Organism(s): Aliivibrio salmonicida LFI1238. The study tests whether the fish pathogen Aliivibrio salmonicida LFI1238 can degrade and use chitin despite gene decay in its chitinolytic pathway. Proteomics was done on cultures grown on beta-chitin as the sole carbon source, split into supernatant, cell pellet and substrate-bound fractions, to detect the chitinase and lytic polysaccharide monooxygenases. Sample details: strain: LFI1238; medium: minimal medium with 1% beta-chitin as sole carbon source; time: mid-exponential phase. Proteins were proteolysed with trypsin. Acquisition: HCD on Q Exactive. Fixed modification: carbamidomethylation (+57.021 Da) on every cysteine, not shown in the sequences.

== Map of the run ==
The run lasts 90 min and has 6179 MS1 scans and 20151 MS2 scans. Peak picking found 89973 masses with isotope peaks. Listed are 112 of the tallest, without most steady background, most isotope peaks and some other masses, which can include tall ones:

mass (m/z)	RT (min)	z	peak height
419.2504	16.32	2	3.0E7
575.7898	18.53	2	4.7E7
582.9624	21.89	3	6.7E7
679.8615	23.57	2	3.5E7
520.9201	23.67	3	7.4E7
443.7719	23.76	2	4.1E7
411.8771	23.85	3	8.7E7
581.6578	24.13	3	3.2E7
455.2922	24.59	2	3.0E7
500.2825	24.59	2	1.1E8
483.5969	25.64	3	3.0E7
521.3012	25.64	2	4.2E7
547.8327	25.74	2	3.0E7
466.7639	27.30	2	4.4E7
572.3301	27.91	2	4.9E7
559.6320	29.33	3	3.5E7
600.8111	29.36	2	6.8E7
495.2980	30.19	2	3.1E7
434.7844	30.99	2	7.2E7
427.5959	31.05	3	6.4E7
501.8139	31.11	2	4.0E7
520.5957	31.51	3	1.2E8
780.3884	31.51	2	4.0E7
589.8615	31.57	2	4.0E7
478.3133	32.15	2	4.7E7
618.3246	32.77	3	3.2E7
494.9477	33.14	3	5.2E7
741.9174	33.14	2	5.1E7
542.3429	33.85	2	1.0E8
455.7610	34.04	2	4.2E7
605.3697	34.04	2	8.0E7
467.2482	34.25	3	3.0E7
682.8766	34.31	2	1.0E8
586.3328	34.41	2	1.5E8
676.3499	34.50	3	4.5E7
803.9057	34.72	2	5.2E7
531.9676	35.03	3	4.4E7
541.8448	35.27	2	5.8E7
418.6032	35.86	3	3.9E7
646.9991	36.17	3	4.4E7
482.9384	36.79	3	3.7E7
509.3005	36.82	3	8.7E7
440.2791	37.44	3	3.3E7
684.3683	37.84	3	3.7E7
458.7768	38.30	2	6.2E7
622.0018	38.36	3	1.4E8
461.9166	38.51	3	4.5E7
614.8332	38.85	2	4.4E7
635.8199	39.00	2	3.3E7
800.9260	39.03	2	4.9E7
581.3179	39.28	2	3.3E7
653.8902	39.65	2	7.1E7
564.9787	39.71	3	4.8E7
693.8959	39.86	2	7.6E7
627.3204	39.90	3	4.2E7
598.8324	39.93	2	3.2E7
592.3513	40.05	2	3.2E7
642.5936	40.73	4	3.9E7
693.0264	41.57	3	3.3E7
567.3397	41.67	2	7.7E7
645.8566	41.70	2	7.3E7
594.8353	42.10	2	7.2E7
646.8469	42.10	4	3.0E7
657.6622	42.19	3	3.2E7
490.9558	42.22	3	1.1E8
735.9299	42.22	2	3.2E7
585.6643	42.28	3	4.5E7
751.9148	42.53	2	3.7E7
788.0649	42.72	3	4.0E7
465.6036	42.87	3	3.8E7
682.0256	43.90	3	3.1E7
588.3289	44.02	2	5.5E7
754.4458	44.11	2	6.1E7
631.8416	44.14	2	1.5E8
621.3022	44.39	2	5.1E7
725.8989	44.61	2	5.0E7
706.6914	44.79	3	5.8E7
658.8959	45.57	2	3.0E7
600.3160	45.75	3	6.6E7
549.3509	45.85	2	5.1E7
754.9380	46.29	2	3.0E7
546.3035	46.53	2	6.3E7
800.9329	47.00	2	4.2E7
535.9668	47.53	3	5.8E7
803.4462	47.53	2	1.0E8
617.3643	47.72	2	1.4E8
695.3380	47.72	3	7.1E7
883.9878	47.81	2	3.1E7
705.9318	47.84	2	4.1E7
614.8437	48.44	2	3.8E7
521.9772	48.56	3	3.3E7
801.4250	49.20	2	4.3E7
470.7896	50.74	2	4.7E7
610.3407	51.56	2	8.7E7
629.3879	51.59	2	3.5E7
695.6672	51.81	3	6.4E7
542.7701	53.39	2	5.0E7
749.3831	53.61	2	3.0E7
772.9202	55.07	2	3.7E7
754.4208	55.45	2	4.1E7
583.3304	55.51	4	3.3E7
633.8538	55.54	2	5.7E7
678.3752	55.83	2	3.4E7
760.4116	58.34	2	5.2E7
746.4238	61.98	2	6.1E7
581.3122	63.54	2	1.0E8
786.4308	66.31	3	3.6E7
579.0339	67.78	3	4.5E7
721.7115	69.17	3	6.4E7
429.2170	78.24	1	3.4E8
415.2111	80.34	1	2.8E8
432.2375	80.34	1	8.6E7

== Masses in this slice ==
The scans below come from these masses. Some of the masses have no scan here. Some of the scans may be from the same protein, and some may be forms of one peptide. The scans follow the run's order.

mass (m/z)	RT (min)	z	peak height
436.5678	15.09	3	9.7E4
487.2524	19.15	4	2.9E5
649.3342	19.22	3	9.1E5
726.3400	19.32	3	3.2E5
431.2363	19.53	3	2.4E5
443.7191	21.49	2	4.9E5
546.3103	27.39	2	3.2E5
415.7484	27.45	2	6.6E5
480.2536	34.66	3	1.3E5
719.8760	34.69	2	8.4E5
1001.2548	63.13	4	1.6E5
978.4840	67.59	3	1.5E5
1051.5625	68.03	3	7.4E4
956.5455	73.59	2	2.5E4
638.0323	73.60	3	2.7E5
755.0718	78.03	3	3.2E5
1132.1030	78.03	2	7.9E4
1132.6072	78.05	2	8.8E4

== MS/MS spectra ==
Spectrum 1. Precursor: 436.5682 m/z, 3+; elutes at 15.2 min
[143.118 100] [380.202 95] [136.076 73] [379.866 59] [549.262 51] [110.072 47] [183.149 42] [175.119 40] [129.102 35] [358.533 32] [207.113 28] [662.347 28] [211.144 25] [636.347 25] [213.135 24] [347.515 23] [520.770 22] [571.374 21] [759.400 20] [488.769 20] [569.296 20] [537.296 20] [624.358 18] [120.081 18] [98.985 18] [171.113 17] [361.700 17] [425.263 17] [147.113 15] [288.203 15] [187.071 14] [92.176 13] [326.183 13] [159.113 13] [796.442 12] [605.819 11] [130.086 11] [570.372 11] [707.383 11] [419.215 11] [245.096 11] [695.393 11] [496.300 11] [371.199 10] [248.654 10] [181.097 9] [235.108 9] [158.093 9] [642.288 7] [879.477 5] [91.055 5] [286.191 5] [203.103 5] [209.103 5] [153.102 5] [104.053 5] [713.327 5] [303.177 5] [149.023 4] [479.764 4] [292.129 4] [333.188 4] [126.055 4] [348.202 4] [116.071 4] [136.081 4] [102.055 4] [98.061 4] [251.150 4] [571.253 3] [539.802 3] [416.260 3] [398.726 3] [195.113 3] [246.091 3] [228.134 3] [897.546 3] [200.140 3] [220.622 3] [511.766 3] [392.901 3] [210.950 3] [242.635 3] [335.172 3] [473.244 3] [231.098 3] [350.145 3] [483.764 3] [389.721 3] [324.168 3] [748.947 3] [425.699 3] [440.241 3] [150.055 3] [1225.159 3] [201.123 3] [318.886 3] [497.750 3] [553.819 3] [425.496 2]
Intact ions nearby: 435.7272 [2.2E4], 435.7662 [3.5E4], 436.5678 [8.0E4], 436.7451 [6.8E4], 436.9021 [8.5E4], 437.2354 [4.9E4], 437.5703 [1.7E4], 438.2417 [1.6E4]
Top hit: GIPPM[Oxidation]TAGAAHIR
ID confidence: confident, 99%
Fragment matches: a2 (143.118) | y11^3 (379.866) | imm H (110.072) | y1 (175.119) | y3^2 (213.135) | y10^3 (347.515) | y10^2 (520.770) | y10-64^2 (488.769) | y11^2 (569.296) | y11-64^2 (537.296) | y6 (624.358) | b2 (171.113) | y3 (425.263) | y2 (288.203) | y8 (796.442) | y7 (695.393) | y4 (496.300) | y4^2 (248.654) | y1-17 (158.093) | y9-64 (879.477) | b2-18 (153.102) | imm M (104.053) | y7^2 (348.202) | PPM[Oxidation]TAG internal (571.253) | y8^2 (398.726) | y10-18^2 (511.766) | y8-18^2 (389.721)

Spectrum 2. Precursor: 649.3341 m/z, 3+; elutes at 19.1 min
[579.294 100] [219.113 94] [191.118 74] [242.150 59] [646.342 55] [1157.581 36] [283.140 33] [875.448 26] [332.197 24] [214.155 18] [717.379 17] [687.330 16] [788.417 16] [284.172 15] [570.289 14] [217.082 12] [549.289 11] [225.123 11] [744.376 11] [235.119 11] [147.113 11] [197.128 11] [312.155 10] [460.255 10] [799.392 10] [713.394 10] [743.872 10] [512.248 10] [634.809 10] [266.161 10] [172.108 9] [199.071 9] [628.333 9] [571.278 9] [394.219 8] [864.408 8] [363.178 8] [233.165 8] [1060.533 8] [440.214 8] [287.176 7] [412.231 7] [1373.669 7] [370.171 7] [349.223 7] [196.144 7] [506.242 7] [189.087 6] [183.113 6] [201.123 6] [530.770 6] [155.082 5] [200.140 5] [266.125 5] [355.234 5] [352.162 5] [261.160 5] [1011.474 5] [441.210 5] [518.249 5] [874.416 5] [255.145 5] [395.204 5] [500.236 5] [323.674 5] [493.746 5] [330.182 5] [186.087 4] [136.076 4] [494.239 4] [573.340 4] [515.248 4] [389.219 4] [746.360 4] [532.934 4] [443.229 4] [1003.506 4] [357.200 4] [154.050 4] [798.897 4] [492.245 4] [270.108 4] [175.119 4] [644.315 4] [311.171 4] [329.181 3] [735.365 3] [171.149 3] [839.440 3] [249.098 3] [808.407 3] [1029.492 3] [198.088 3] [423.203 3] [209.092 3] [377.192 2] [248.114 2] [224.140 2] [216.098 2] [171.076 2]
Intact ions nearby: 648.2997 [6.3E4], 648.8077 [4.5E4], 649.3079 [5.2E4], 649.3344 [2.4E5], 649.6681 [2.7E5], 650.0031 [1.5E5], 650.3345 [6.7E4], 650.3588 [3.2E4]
Top hit: AFLQISEPGQSAAPHQHK
ID confidence: confident, 99%
Fragment matches: y11^2 (579.294) | b2 (219.113) | a2 (191.118) | LQ internal (242.150) | y5 (646.342) | y11 (1157.581) | PGQ internal (283.140) | y8 (875.448) | b3 (332.197) | LQ-28 internal (214.155) | y6 (717.379) | y13^2 (687.330) | y7 (788.417) | y2 (284.172) | y11-18^2 (570.289) | SE internal (217.082) | y4 (549.289) | y14^2 isotope (744.376) | PH internal (235.119) | y1 (147.113) | b4 (460.255) | y15-17^2 (799.392) | y14^2 (743.872) | PGQSAA internal (512.248) | y12-18^2 (634.809) | y2-18 (266.161) | SE-18 internal (199.071) | y3-18 (394.219) | PHQ internal (363.178) | FL-28 internal (233.165) | y10 (1060.533) | y3 (412.231) | PGQS internal (370.171) | SE-28 internal (189.087) | IS-18 internal (183.113) | IS internal (201.123) | y10^2 (530.770) | PG internal (155.082) | HQ internal (266.125) | LQI internal (355.234) | FL internal (261.160) | PGQSA internal (441.210) | y3-17 (395.204) | PHQH internal (500.236) | y5^2 (323.674) | y9-17^2 (493.746) | GQ internal (186.087) | b5 (573.340) | FLQ internal (389.219) | b4-17 (443.229) | y9 (1003.506) | y15-18^2 (798.897) | QIS-18 internal (311.171) | QIS internal (329.181) | y14-17^2 (735.365) | QS-18 internal (198.088) | AAPH internal (377.192) | QS internal (216.098)

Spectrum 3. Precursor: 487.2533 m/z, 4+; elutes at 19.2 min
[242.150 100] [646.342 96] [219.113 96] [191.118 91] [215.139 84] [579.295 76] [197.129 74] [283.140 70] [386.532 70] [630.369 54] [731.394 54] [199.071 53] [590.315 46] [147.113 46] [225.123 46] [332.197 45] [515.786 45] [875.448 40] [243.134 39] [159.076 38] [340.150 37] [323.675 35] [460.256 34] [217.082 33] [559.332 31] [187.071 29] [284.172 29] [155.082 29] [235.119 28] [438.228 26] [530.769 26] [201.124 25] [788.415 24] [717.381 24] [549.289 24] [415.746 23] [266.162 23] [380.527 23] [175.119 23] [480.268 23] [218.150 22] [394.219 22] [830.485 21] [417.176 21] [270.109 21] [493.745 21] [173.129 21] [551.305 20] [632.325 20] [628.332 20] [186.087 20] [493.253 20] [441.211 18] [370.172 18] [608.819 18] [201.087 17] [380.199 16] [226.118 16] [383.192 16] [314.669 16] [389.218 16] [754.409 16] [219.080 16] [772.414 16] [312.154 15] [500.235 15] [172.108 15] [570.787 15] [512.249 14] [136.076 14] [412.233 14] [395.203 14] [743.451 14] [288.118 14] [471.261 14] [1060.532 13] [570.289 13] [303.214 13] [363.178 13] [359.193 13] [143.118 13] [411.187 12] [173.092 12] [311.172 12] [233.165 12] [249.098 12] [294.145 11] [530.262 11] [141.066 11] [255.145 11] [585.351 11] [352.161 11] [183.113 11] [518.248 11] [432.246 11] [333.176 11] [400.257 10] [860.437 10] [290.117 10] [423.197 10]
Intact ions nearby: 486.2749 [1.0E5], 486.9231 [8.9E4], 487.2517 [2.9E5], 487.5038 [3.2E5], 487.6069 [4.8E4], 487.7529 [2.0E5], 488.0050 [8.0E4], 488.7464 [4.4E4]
The same neutral mass as scan 2, in a different charge state and at about the same time. Recurring here: scan 2's y5, y5^2, y6, y7, y8, y10, y10^2 and y11^2.
Top hit: AFLQISEPGQSAAPHQHK
ID confidence: confident, 99%
Fragment matches: y5 (646.342) | b2 (219.113) | a2 (191.118) | y11^2 (579.295) | PGQ internal (283.140) | y11^3 (386.532) | y1 (147.113) | b3 (332.197) | y8 (875.448) | y5^2 (323.675) | b4 (460.256) | y2 (284.172) | y8^2 (438.228) | y10^2 (530.769) | y7 (788.415) | y6 (717.381) | y4 (549.289) | y2-18 (266.162) | y3-18 (394.219) | y9-17^2 (493.745) | y9-18^2 (493.253) | PGQSA internal (441.211) | PGQS internal (370.172) | FLQ internal (389.218) | y11-18^2 isotope (570.787) | PGQSAA internal (512.249) | y3 (412.233) | y3-17 (395.203) | y10 (1060.532) | y11-18^2 (570.289) | PHQ internal (363.178) | y6^2 (359.193)
Probable co-eluting peptide: ELDAAESLAAANKR, charge 3, m/z 486.92; its peaks: y1 (175.119) | b2 (243.134) | y2 (303.214) | b5 (500.235) | y5 (559.332) | y6 (630.369) | y7 (743.451) | y8 (830.485)

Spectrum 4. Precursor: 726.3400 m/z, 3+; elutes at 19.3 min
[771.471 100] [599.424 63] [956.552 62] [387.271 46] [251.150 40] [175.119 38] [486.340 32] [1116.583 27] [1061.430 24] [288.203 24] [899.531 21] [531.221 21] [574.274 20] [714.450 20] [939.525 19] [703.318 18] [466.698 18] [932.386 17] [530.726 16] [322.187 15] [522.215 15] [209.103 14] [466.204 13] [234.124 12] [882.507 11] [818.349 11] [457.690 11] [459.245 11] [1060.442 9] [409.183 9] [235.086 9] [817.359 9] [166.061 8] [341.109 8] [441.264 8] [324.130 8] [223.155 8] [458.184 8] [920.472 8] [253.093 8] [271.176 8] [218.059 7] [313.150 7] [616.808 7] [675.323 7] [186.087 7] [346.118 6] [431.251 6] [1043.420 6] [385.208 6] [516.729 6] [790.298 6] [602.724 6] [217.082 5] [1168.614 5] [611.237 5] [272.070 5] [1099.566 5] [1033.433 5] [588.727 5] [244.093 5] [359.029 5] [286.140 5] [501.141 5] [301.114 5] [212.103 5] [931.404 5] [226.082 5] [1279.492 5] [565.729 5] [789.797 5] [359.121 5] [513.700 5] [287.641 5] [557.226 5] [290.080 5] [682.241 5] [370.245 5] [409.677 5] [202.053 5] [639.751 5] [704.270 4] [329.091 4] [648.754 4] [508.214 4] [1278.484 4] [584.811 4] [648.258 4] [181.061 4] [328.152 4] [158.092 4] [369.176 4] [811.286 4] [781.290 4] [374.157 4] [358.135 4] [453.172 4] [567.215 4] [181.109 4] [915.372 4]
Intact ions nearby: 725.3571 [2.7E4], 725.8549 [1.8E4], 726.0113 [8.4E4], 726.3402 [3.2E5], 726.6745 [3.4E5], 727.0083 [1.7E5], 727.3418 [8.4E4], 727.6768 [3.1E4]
Top hit: LHAHDENNECGQGDLVVIR isolated at M+1
ID confidence: fairly confident, 90%
Fragment matches: y7 (771.471) | y5 (599.424) | y9 (956.552) | y3 (387.271) | b2 (251.150) | y1 (175.119) | y4 (486.340) | y10 (1116.583) | y2 (288.203) | y8 (899.531) | b5 (574.274) | y6 (714.450) | y9-17 (939.525) | b6 (703.318) | b9^2 (530.726) | b3 (322.187) | b9-17^2 (522.215) | HA internal (209.103) | b8^2 (466.204) | y8-17 (882.507) | b8-17^2 (457.690) | b4 (459.245) | b9 (1060.442) | b7^2 (409.183) | b7 (817.359) | DEN-18 internal (341.109) | y8-18^2 (441.264) | AHD internal (324.130) | a2 (223.155) | HD internal (253.093) | y2-17 (271.176) | CG internal (218.059) | a6 (675.323) | GQ internal (186.087) | CGQ internal (346.118) | a4 (431.251) | b9-17 (1043.420) | GDLV internal (385.208) | EC-18 internal (272.070) | y10-17 (1099.566) | EN internal (244.093) | GDL internal (286.140) | QGD internal (301.114) | b8 (931.404) | EN-18 internal (226.082) | DEN internal (359.121) | b5^2 (287.641) | EC internal (290.080) | y3-17 (370.245) | y1-17 (158.092) | ENN internal (358.135) | AHDE internal (453.172) | HA-28 internal (181.109)

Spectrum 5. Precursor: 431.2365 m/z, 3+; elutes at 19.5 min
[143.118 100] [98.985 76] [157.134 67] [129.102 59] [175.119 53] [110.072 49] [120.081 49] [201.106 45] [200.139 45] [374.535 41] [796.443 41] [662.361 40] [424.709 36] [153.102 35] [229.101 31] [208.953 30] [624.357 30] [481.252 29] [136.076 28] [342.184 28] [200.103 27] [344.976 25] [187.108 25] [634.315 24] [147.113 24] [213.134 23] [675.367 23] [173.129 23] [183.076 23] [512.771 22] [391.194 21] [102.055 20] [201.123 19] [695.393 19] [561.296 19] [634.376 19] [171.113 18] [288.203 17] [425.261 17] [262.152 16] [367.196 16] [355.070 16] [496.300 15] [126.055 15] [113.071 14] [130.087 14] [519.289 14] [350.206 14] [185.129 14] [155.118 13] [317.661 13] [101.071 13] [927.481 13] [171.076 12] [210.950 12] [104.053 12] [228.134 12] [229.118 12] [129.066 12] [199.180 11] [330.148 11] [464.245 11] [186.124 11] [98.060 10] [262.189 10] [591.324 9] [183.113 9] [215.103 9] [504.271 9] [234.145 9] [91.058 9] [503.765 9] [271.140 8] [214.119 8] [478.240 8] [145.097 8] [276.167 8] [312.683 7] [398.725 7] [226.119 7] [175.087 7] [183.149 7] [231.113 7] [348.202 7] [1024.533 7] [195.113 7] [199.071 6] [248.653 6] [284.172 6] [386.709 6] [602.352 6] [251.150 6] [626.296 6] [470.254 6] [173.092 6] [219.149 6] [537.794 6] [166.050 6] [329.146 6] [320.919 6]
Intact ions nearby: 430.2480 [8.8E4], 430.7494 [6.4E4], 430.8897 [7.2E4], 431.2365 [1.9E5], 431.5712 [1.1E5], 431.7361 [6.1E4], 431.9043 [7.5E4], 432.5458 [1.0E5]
Compared with scan 1, the neutral mass is about 16.00 Da lighter. Recurring here: that scan's y3^2, y4, y4^2, y6, y7, y7^2, y8 and y8^2. Shifted by that mass, divided by the ion's charge: that scan's y10^2 to 512.771, y10^3 to 342.184, y11^2 to 561.296, y11^3 to 374.535.
Top hit: GIPPMTAGAAHIR
ID confidence: confident, 99%
Fragment matches: a2 (143.118) | y1 (175.119) | imm H (110.072) | y11^3 (374.535) | y8 (796.443) | b2-18 (153.102) | y6 (624.357) | y10^3 (342.184) | AGA internal (200.103) | y3^2 (213.134) | y10^2 (512.771) | y7 (695.393) | y11^2 (561.296) | b2 (171.113) | y2 (288.203) | y3 (425.261) | y4 (496.300) | y9 (927.481) | imm M (104.053) | PMT internal (330.148) | y9^2 (464.245) | y10-18^2 isotope (504.271) | y10-18^2 (503.765) | AGAA internal (271.140) | y6^2 (312.683) | y8^2 (398.725) | y7^2 (348.202) | y10 (1024.533) | y4^2 (248.653) | y5^2 (284.172)

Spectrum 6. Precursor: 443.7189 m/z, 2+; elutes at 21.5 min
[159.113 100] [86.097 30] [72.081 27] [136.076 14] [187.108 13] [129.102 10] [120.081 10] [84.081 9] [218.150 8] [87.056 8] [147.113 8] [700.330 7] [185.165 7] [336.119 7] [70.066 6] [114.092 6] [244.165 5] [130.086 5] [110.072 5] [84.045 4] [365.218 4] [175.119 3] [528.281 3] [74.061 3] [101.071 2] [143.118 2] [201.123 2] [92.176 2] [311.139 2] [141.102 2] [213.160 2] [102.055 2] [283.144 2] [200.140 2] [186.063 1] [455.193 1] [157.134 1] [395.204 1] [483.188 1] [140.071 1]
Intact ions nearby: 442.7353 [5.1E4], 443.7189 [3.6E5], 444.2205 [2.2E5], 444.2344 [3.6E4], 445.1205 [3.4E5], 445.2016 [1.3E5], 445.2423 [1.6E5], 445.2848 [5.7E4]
Top hit: SVGDYFAK
ID confidence: confident, 99%
Fragment matches: a2 (159.113) | imm V (72.081) | imm Y (136.076) | b2 (187.108) | y1-18 (129.102) | imm F (120.081) | imm K-17 (84.081) | y2 (218.150) | y1 (147.113) | y6 (700.330) | GDY internal (336.119) | y1-17 (130.086) | y3 (365.218) | y4 (528.281) | y2-17 (201.123) | YF internal (311.139) | YF-28 internal (283.144) | y2-18 (200.140) | GDYF internal (483.188)

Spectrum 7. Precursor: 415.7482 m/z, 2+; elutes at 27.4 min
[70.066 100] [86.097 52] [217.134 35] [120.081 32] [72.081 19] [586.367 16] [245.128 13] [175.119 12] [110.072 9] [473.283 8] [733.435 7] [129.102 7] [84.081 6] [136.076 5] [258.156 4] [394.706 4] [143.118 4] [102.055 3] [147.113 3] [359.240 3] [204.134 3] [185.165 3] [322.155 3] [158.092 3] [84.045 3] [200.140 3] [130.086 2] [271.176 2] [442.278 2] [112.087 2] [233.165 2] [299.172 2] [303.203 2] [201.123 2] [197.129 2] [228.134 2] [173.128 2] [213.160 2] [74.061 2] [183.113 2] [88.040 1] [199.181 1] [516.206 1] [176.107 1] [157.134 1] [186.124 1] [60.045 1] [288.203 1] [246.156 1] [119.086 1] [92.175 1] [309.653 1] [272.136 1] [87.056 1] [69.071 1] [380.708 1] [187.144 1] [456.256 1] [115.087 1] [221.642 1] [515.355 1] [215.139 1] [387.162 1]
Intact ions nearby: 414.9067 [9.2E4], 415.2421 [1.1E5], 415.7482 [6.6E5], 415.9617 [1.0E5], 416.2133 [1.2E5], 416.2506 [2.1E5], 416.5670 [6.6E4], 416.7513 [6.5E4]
Top hit: unidentified

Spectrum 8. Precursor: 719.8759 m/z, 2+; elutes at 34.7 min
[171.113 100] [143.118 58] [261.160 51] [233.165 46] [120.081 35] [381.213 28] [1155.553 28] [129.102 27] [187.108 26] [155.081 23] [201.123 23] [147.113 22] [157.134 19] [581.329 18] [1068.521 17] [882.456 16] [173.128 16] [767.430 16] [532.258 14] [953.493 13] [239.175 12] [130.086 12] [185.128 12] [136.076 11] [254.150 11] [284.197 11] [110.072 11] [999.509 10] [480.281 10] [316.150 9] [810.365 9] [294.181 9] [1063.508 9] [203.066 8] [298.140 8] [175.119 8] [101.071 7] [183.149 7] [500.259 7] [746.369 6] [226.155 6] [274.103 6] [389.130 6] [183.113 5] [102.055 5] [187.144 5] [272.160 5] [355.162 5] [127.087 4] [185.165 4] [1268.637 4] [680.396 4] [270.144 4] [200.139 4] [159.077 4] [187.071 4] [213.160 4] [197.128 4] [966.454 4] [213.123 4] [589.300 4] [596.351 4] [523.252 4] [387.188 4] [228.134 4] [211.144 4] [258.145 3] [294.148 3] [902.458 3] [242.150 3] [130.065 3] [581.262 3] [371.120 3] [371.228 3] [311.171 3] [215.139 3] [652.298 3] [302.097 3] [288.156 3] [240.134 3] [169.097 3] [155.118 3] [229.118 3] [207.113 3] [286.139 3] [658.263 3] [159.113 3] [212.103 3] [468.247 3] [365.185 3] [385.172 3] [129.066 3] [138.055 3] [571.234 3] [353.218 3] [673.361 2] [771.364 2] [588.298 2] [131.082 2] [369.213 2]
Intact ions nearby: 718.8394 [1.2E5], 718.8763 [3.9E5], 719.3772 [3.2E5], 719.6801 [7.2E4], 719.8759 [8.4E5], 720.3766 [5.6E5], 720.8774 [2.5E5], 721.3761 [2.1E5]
Top hit: VALSDADSVTVSFK
ID confidence: confident, 99%
Fragment matches: b2 (171.113) | a2 (143.118) | imm F (120.081) | y3 (381.213) | y11 (1155.553) | y1-18 (129.102) | SV internal (187.108) | LS internal (201.123) | y1 (147.113) | AL-28 internal (157.134) | y5 (581.329) | y10 (1068.521) | y8 (882.456) | LS-28 internal (173.128) | y7 (767.430) | y9 (953.493) | y1-17 (130.086) | AL internal (185.128) | ALS-18 internal (254.150) | b3 (284.197) | y4 (480.281) | LSD internal (316.150) | y2 (294.181) | SD internal (203.066) | LSD-18 internal (298.140) | SDA internal (274.103) | SDAD internal (389.130) | LS-18 internal (183.113) | ALS internal (272.160) | y12 (1268.637) | y6 (680.396) | SVT-18 internal (270.144) | DA-28 internal (159.077) | DA internal (187.071) | ALSD internal (387.188) | b4 (371.228) | DAD internal (302.097) | SVT internal (288.156) | SV-18 internal (169.097) | SV-28 internal (159.113) | b5-18 (468.247) | b4-18 (353.218)

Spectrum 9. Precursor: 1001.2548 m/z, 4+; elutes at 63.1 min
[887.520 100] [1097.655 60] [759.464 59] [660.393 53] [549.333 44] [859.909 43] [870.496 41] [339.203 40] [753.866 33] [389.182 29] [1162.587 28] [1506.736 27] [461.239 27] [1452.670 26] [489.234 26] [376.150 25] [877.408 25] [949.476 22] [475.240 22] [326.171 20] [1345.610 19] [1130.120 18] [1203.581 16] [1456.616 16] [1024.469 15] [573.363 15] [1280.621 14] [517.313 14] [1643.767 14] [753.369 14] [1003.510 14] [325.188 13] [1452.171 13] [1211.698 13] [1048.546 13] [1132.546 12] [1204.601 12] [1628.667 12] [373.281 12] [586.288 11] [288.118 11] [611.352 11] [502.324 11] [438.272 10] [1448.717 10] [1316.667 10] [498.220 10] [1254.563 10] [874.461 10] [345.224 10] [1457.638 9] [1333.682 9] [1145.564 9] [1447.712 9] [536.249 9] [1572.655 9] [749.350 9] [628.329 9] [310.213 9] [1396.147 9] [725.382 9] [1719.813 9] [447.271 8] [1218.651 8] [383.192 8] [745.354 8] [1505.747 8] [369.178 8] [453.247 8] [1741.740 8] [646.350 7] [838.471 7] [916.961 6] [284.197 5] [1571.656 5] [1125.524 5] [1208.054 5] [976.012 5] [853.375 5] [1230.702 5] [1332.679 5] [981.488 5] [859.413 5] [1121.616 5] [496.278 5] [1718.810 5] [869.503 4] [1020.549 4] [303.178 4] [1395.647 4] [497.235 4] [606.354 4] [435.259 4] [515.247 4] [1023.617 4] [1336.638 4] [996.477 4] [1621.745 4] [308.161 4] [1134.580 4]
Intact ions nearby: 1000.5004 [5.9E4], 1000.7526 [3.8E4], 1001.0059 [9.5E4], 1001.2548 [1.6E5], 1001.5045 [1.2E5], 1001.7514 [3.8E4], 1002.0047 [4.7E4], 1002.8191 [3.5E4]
Top hit: YPDLPYQFTESDN[Deamidated]GLPVIHTTQGDVNPIQVSAEILK isolated at M+2
ID confidence: fairly confident, 90%
Fragment matches: y8 (887.520) | y10 (1097.655) | y7 (759.464) | y6 (660.393) | y10^2 (549.333) | y8-17 (870.496) | PIQ internal (339.203) | PYQ internal (389.182) | a4 (461.239) | b26^2 isotope (1452.670) | b4 (489.234) | b3 (376.150) | b7 (877.408) | PDL internal (326.171) | b24^2 (1345.610) | y21^2 (1130.120) | b12 (1456.616) | b8 (1024.469) | y5 (573.363) | NPI internal (325.188) | b26^2 (1452.171) | y11 (1211.698) | b14 (1628.667) | y3 (373.281) | b5 (586.288) | SAE internal (288.118) | y4 (502.324) | PIQV internal (438.272) | b10 (1254.563) | PYQF internal (536.249) | b13 isotope (1572.655) | b6 (749.350) | LPV internal (310.213) | PVIH internal (447.271) | N[Deamidated]GLP internal (383.192) | IHTT internal (453.247) | b15 (1741.740) | b13 (1571.656) | b9 (1125.524) | y21-17^2 (1121.616) | y8-18 (869.503) | y11^2 (606.354) | y8-18^2 (435.259) | a8 (996.477)

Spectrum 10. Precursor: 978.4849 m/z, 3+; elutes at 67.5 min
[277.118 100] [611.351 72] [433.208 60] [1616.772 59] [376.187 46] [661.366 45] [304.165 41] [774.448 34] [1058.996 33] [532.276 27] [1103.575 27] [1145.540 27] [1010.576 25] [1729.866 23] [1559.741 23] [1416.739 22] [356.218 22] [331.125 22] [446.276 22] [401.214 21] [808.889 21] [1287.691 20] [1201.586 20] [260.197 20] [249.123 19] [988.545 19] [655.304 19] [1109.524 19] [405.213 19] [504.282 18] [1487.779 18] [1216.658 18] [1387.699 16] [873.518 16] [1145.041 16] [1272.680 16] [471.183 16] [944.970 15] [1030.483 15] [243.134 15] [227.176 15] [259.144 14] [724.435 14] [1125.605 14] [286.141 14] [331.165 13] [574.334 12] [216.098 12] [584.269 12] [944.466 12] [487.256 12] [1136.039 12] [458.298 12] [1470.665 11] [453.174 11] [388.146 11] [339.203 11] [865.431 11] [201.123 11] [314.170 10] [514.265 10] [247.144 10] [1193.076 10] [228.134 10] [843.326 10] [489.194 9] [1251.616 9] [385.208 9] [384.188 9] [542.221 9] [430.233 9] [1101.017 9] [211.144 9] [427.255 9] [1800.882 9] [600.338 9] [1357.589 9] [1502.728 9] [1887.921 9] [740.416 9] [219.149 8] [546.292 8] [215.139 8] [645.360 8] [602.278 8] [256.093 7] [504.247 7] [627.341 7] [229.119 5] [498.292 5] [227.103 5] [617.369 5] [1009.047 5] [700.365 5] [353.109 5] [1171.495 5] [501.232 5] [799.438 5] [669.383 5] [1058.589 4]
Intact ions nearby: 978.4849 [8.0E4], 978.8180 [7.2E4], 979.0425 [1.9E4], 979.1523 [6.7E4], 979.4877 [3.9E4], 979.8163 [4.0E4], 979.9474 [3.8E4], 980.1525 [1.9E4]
Top hit: GVFEVLATGGDSALGGDDFDHVLSQWIK
ID confidence: confident, 99%
Fragment matches: FE internal (277.118) | b4 (433.208) | y14 (1616.772) | VFE internal (376.187) | y5 (661.366) | b3 (304.165) | y6 (774.448) | y20^2 (1058.996) | b5 (532.276) | y22^2 isotope (1145.540) | y8 (1010.576) | y15 (1729.866) | y13 (1559.741) | TGGD internal (331.125) | y3 (446.276) | y14^2 (808.889) | y23^2 (1201.586) | y2 (260.197) | FE-28 internal (249.123) | y21^2 (1109.524) | a4 (405.213) | a5 (504.282) | y11 (1387.699) | y7 (873.518) | y22^2 (1145.041) | y10 (1272.680) | y17^2 isotope (944.970) | y19^2 (1030.483) | y9 (1125.605) | y4 (574.334) | SQ internal (216.098) | y17^2 (944.466) | y22-18^2 (1136.039) | y15^2 (865.431) | LS internal (201.123) | b5-18 (514.265) | VF internal (247.144) | y23-17^2 (1193.076) | LGG internal (228.134) | y21-17^2 (1101.017) | y16 (1800.882) | y12 (1502.728) | y17 (1887.921) | VF-28 internal (219.149) | b6 (645.360) | EV internal (229.119) | a6 (617.369) | b8-18 (799.438)

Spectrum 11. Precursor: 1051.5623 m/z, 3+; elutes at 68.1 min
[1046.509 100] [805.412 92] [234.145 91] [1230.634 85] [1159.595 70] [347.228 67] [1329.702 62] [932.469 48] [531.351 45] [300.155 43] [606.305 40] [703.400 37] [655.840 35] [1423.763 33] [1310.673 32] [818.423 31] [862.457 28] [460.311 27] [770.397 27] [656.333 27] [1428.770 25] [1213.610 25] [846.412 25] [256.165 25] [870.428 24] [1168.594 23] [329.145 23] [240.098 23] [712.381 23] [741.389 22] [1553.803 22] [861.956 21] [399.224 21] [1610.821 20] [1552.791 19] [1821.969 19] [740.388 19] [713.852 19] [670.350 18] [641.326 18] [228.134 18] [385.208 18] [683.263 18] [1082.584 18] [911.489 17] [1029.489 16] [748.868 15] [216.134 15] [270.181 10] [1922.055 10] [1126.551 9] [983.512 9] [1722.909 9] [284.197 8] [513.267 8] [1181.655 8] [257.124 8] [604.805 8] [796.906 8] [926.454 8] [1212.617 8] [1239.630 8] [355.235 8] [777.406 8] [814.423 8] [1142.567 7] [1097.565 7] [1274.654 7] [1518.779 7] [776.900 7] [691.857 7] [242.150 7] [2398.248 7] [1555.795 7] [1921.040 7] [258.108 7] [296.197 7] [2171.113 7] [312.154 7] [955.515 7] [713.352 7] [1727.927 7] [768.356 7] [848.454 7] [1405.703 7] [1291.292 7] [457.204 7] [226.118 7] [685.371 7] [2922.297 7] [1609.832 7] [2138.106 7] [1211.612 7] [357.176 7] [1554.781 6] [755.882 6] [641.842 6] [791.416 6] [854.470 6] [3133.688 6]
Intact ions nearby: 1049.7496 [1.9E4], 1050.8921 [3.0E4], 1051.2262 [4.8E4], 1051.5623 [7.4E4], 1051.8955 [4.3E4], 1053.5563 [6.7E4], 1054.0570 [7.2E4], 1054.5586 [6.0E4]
Top hit: ALAEQQVEADRVIEGLVVALNNDGDALLSK isolated at M+2
ID confidence: confident, 99%
Fragment matches: y10 (1046.509) | b15^2 (805.412) | y2 (234.145) | y12 (1230.634) | y11 (1159.595) | y3 (347.228) | y13 (1329.702) | y9 (932.469) | y5 (531.351) | VEA internal (300.155) | b11^2 (606.305) | y7 (703.400) | b12^2 (655.840) | b13 (1423.763) | b12 (1310.673) | y8 (818.423) | b16^2 isotope (862.457) | y4 (460.311) | y14 (1428.770) | y12-17 (1213.610) | b3 (256.165) | AEQ internal (329.145) | EQ-18 internal (240.098) | b13^2 (712.381) | b7 isotope (741.389) | b14 isotope (1553.803) | b16^2 (861.956) | VIEG internal (399.224) | b14 (1552.791) | b17 (1821.969) | b7 (740.388) | b6 (641.326) | QV internal (228.134) | b4 (385.208) | b17^2 (911.489) | y10-17 (1029.489) | y2-18 (216.134) | GLV internal (270.181) | y19-18 (1922.055) | b16 (1722.909) | VAL internal (284.197) | b5 (513.267) | QQ internal (257.124) | b15-17^2 (796.906) | y12-18 (1212.617) | b14^2 isotope (777.406) | y11-17 (1142.567) | b14^2 (776.900) | b18 (1921.040) | EQ internal (258.108) | y17 (1727.927) | AEQQ internal (457.204) | b15 (1609.832) | b11 (1211.612) | QVE internal (357.176)

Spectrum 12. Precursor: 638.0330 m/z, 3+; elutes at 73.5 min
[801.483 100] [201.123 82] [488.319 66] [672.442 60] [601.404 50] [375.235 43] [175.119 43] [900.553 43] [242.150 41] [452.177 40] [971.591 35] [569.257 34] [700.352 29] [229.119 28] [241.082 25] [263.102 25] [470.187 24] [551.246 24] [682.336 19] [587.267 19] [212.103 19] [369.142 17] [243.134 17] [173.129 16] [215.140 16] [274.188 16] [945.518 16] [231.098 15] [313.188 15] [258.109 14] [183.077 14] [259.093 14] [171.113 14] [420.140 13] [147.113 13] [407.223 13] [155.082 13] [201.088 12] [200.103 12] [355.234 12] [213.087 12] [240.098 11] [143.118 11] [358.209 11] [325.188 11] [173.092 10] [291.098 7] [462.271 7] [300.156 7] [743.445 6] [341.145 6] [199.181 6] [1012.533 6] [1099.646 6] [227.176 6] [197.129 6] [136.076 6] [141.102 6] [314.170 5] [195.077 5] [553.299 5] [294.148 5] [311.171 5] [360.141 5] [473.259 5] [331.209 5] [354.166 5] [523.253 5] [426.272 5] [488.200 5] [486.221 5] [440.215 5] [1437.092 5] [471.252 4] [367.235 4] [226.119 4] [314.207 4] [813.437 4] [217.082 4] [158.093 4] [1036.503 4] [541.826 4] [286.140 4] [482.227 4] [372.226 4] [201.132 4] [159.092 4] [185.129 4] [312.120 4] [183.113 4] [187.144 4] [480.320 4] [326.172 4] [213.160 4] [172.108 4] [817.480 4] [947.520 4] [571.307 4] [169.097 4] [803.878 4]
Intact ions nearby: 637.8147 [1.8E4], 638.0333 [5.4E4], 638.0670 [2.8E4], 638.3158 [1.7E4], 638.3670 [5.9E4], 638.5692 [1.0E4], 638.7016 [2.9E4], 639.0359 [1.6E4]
Top hit: EEQTVILQAVEALITVR
ID confidence: confident, 99%
Fragment matches: y7 (801.483) | TV internal (201.123) | y4 (488.319) | y6 (672.442) | y5 (601.404) | y3 (375.235) | y1 (175.119) | y8 (900.553) | LQ internal (242.150) | y9 (971.591) | b5-18 (569.257) | b6 (700.352) | VE internal (229.119) | b2-18 (241.082) | b4-18 (470.187) | b6-18 (682.336) | b5 (587.267) | b3-18 (369.142) | TV-28 internal (173.129) | IT internal (215.140) | y2 (274.188) | a2 (231.098) | LQA internal (313.188) | EQ internal (258.109) | EA-18 internal (183.077) | b2 (259.093) | AV internal (171.113) | EA internal (201.088) | QA internal (200.103) | ILQ internal (355.234) | EQ-18 internal (240.098) | AV-28 internal (143.118) | y3-17 (358.209) | EA-28 internal (173.092) | AVE internal (300.156) | IL-28 internal (199.181) | b9 (1012.533) | y10 (1099.646) | IL internal (227.176) | IT-18 internal (197.129) | EAL internal (314.170) | ILQA internal (426.272) | b4 (488.200) | TVI internal (314.207) | b7 (813.437) | y1-17 (158.093) | AL internal (185.129) | TV-18 internal (183.113) | IT-28 internal (187.144) | VI internal (213.160) | QA-28 internal (172.108)

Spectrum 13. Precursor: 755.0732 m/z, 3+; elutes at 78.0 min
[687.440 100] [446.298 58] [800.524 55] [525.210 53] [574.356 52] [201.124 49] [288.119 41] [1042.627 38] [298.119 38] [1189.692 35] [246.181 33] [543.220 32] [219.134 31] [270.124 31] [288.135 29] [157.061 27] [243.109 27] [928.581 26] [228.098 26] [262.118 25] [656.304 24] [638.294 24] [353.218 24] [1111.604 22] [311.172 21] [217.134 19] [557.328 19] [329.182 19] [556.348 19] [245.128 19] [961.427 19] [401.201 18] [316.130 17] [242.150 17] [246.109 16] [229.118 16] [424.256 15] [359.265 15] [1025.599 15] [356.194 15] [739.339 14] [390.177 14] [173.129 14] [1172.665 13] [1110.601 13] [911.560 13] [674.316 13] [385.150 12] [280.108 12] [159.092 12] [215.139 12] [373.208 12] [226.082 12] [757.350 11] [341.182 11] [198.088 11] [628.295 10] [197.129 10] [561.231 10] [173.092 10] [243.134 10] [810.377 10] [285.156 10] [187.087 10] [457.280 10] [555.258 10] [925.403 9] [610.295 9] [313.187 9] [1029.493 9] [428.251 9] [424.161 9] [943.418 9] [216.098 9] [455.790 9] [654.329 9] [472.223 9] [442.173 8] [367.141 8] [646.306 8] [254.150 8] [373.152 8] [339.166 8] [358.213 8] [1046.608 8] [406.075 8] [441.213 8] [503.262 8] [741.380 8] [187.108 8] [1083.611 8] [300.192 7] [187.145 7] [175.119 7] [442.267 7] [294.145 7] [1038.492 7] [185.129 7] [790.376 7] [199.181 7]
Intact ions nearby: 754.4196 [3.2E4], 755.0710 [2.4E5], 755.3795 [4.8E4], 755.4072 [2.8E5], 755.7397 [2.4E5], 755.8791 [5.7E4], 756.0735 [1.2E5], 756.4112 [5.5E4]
Top hit: EWSGTITADIFNQLIQSLVK
ID confidence: confident, 99%
Fragment matches: y6 (687.440) | y4 (446.298) | y7 (800.524) | y5 (574.356) | SL internal (201.124) | TAD internal (288.119) | y9 (1042.627) | b2-18 (298.119) | y10 (1189.692) | y2 (246.181) | b5-18 (543.220) | a2 (288.135) | NQ internal (243.109) | y8 (928.581) | SGT-18 internal (228.098) | FN internal (262.118) | b6-18 (656.304) | IQS-18 internal (311.172) | y5-17 (557.328) | IQS internal (329.182) | y5-18 (556.348) | b9 (961.427) | ITAD internal (401.201) | b2 (316.130) | QL internal (242.150) | SGT internal (246.109) | DI internal (229.118) | y3 (359.265) | y9-17 (1025.599) | NQL internal (356.194) | FNQ internal (390.177) | SL-28 internal (173.129) | y10-17 (1172.665) | y8-17 (911.560) | b6 (674.316) | b3-18 (385.150) | imm W (159.092) | y4-17^2 (215.139) | GTIT internal (373.208) | b7-18 (757.350) | QS-18 internal (198.088) | b5 (561.231) | TA internal (173.092) | QSLV internal (428.251) | b9-18 (943.418) | QS internal (216.098) | y8-18^2 (455.790) | b4-18 (442.173) | IFNQ internal (503.262) | SLV internal (300.192) | LIQS internal (442.267)
Probable co-eluting peptide: QVGIPFIVVFM[Oxidation]NK, charge 2, m/z 754.42; its peaks: b3 (285.156) | y4 (555.258) | y5 (654.329) | y9 (1110.601)

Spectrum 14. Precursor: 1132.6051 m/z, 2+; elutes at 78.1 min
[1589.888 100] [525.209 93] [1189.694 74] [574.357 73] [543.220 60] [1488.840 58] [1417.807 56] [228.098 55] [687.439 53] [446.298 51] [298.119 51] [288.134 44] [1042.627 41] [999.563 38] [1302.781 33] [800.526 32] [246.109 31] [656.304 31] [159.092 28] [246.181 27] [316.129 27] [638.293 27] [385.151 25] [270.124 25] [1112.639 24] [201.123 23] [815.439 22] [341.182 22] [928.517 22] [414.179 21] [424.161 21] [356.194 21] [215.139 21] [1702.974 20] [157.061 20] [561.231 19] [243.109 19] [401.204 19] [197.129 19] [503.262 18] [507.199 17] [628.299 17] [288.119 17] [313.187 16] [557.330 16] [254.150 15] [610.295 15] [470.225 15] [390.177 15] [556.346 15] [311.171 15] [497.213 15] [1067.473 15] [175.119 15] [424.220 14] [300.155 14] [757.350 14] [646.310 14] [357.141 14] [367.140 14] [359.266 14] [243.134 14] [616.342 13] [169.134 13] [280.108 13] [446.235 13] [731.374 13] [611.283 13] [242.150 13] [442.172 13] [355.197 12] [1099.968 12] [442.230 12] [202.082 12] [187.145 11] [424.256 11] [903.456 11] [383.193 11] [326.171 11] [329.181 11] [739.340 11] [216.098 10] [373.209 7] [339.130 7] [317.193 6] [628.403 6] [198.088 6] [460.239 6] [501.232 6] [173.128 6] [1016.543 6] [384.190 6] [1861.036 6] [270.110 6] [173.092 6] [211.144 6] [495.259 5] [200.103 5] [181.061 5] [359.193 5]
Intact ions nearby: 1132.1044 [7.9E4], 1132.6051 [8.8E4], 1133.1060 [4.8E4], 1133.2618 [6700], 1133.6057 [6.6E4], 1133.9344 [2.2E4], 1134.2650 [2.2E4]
Top hit: EWSGTITADIFNQLIQSLVK isolated at M+1
ID confidence: confident, 99%
Fragment matches: y14 (1589.888) | y10 (1189.694) | y5 (574.357) | b5-18 (543.220) | y13 (1488.840) | y12 (1417.807) | SGT-18 internal (228.098) | y6 (687.439) | y4 (446.298) | b2-18 (298.119) | a2 (288.134) | y9 (1042.627) | y11 (1302.781) | y7 (800.526) | SGT internal (246.109) | b6-18 (656.304) | imm W (159.092) | y2 (246.181) | b2 (316.129) | b3-18 (385.151) | SL internal (201.123) | NQL internal (356.194) | TI internal (215.139) | y15 (1702.974) | b5 (561.231) | NQ internal (243.109) | ITAD internal (401.204) | TI-18 internal (197.129) | IFNQ internal (503.262) | TAD internal (288.119) | y5-17 (557.330) | FNQ internal (390.177) | y5-18 (556.346) | IQS-18 internal (311.171) | ADI internal (300.155) | b7-18 (757.350) | y3 (359.266) | QL internal (242.150) | b4-18 (442.172) | TI-28 internal (187.145) | IQS internal (329.181) | QS internal (216.098) | GTIT internal (373.209) | QS-18 internal (198.088) | SL-28 internal (173.128) | y17 (1861.036) | TAD-18 internal (270.110) | TA internal (173.092) | SGTI internal (359.193)

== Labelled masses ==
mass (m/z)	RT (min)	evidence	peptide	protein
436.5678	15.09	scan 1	GIPPM[Oxidation]TAGAAHIR	hscA
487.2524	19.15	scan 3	AFLQISEPGQSAAPHQHK	hscA
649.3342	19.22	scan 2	AFLQISEPGQSAAPHQHK	hscA
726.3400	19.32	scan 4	LHAHDENNECGQGDLVVIR isolated at M+1	rpsQ
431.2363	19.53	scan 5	GIPPMTAGAAHIR	hscA
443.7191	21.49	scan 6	SVGDYFAK	hscA
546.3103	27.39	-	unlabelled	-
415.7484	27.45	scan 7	unlabelled	-
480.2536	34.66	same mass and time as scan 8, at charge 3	VALSDADSVTVSFK	hscA
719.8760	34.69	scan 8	VALSDADSVTVSFK	hscA
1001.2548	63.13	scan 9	YPDLPYQFTESDN[Deamidated]GLPVIHTTQGDVNPIQVSAEILK isolated at M+2	hscA
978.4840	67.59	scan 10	GVFEVLATGGDSALGGDDFDHVLSQWIK	hscA
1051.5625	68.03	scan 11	ALAEQQVEADRVIEGLVVALNNDGDALLSK isolated at M+2	hscA
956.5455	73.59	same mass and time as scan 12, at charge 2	EEQTVILQAVEALITVR	hscA
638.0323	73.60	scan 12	EEQTVILQAVEALITVR	hscA
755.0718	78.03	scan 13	EWSGTITADIFNQLIQSLVK	hscA
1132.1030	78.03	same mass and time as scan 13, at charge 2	EWSGTITADIFNQLIQSLVK	hscA
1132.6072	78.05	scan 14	EWSGTITADIFNQLIQSLVK isolated at M+1	hscA

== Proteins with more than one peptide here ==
- Scans 1, 2, 3, 5, 6, 8, 9, 10, 11, 12, 13 and 14: 9 peptides of Chaperone protein HscA homolog (hscA, B6EGX9). These scans cover residues 2-19, 100-135, 223-250, 276-309, 347-354, 458-470 and 528-574 of its 617 residues.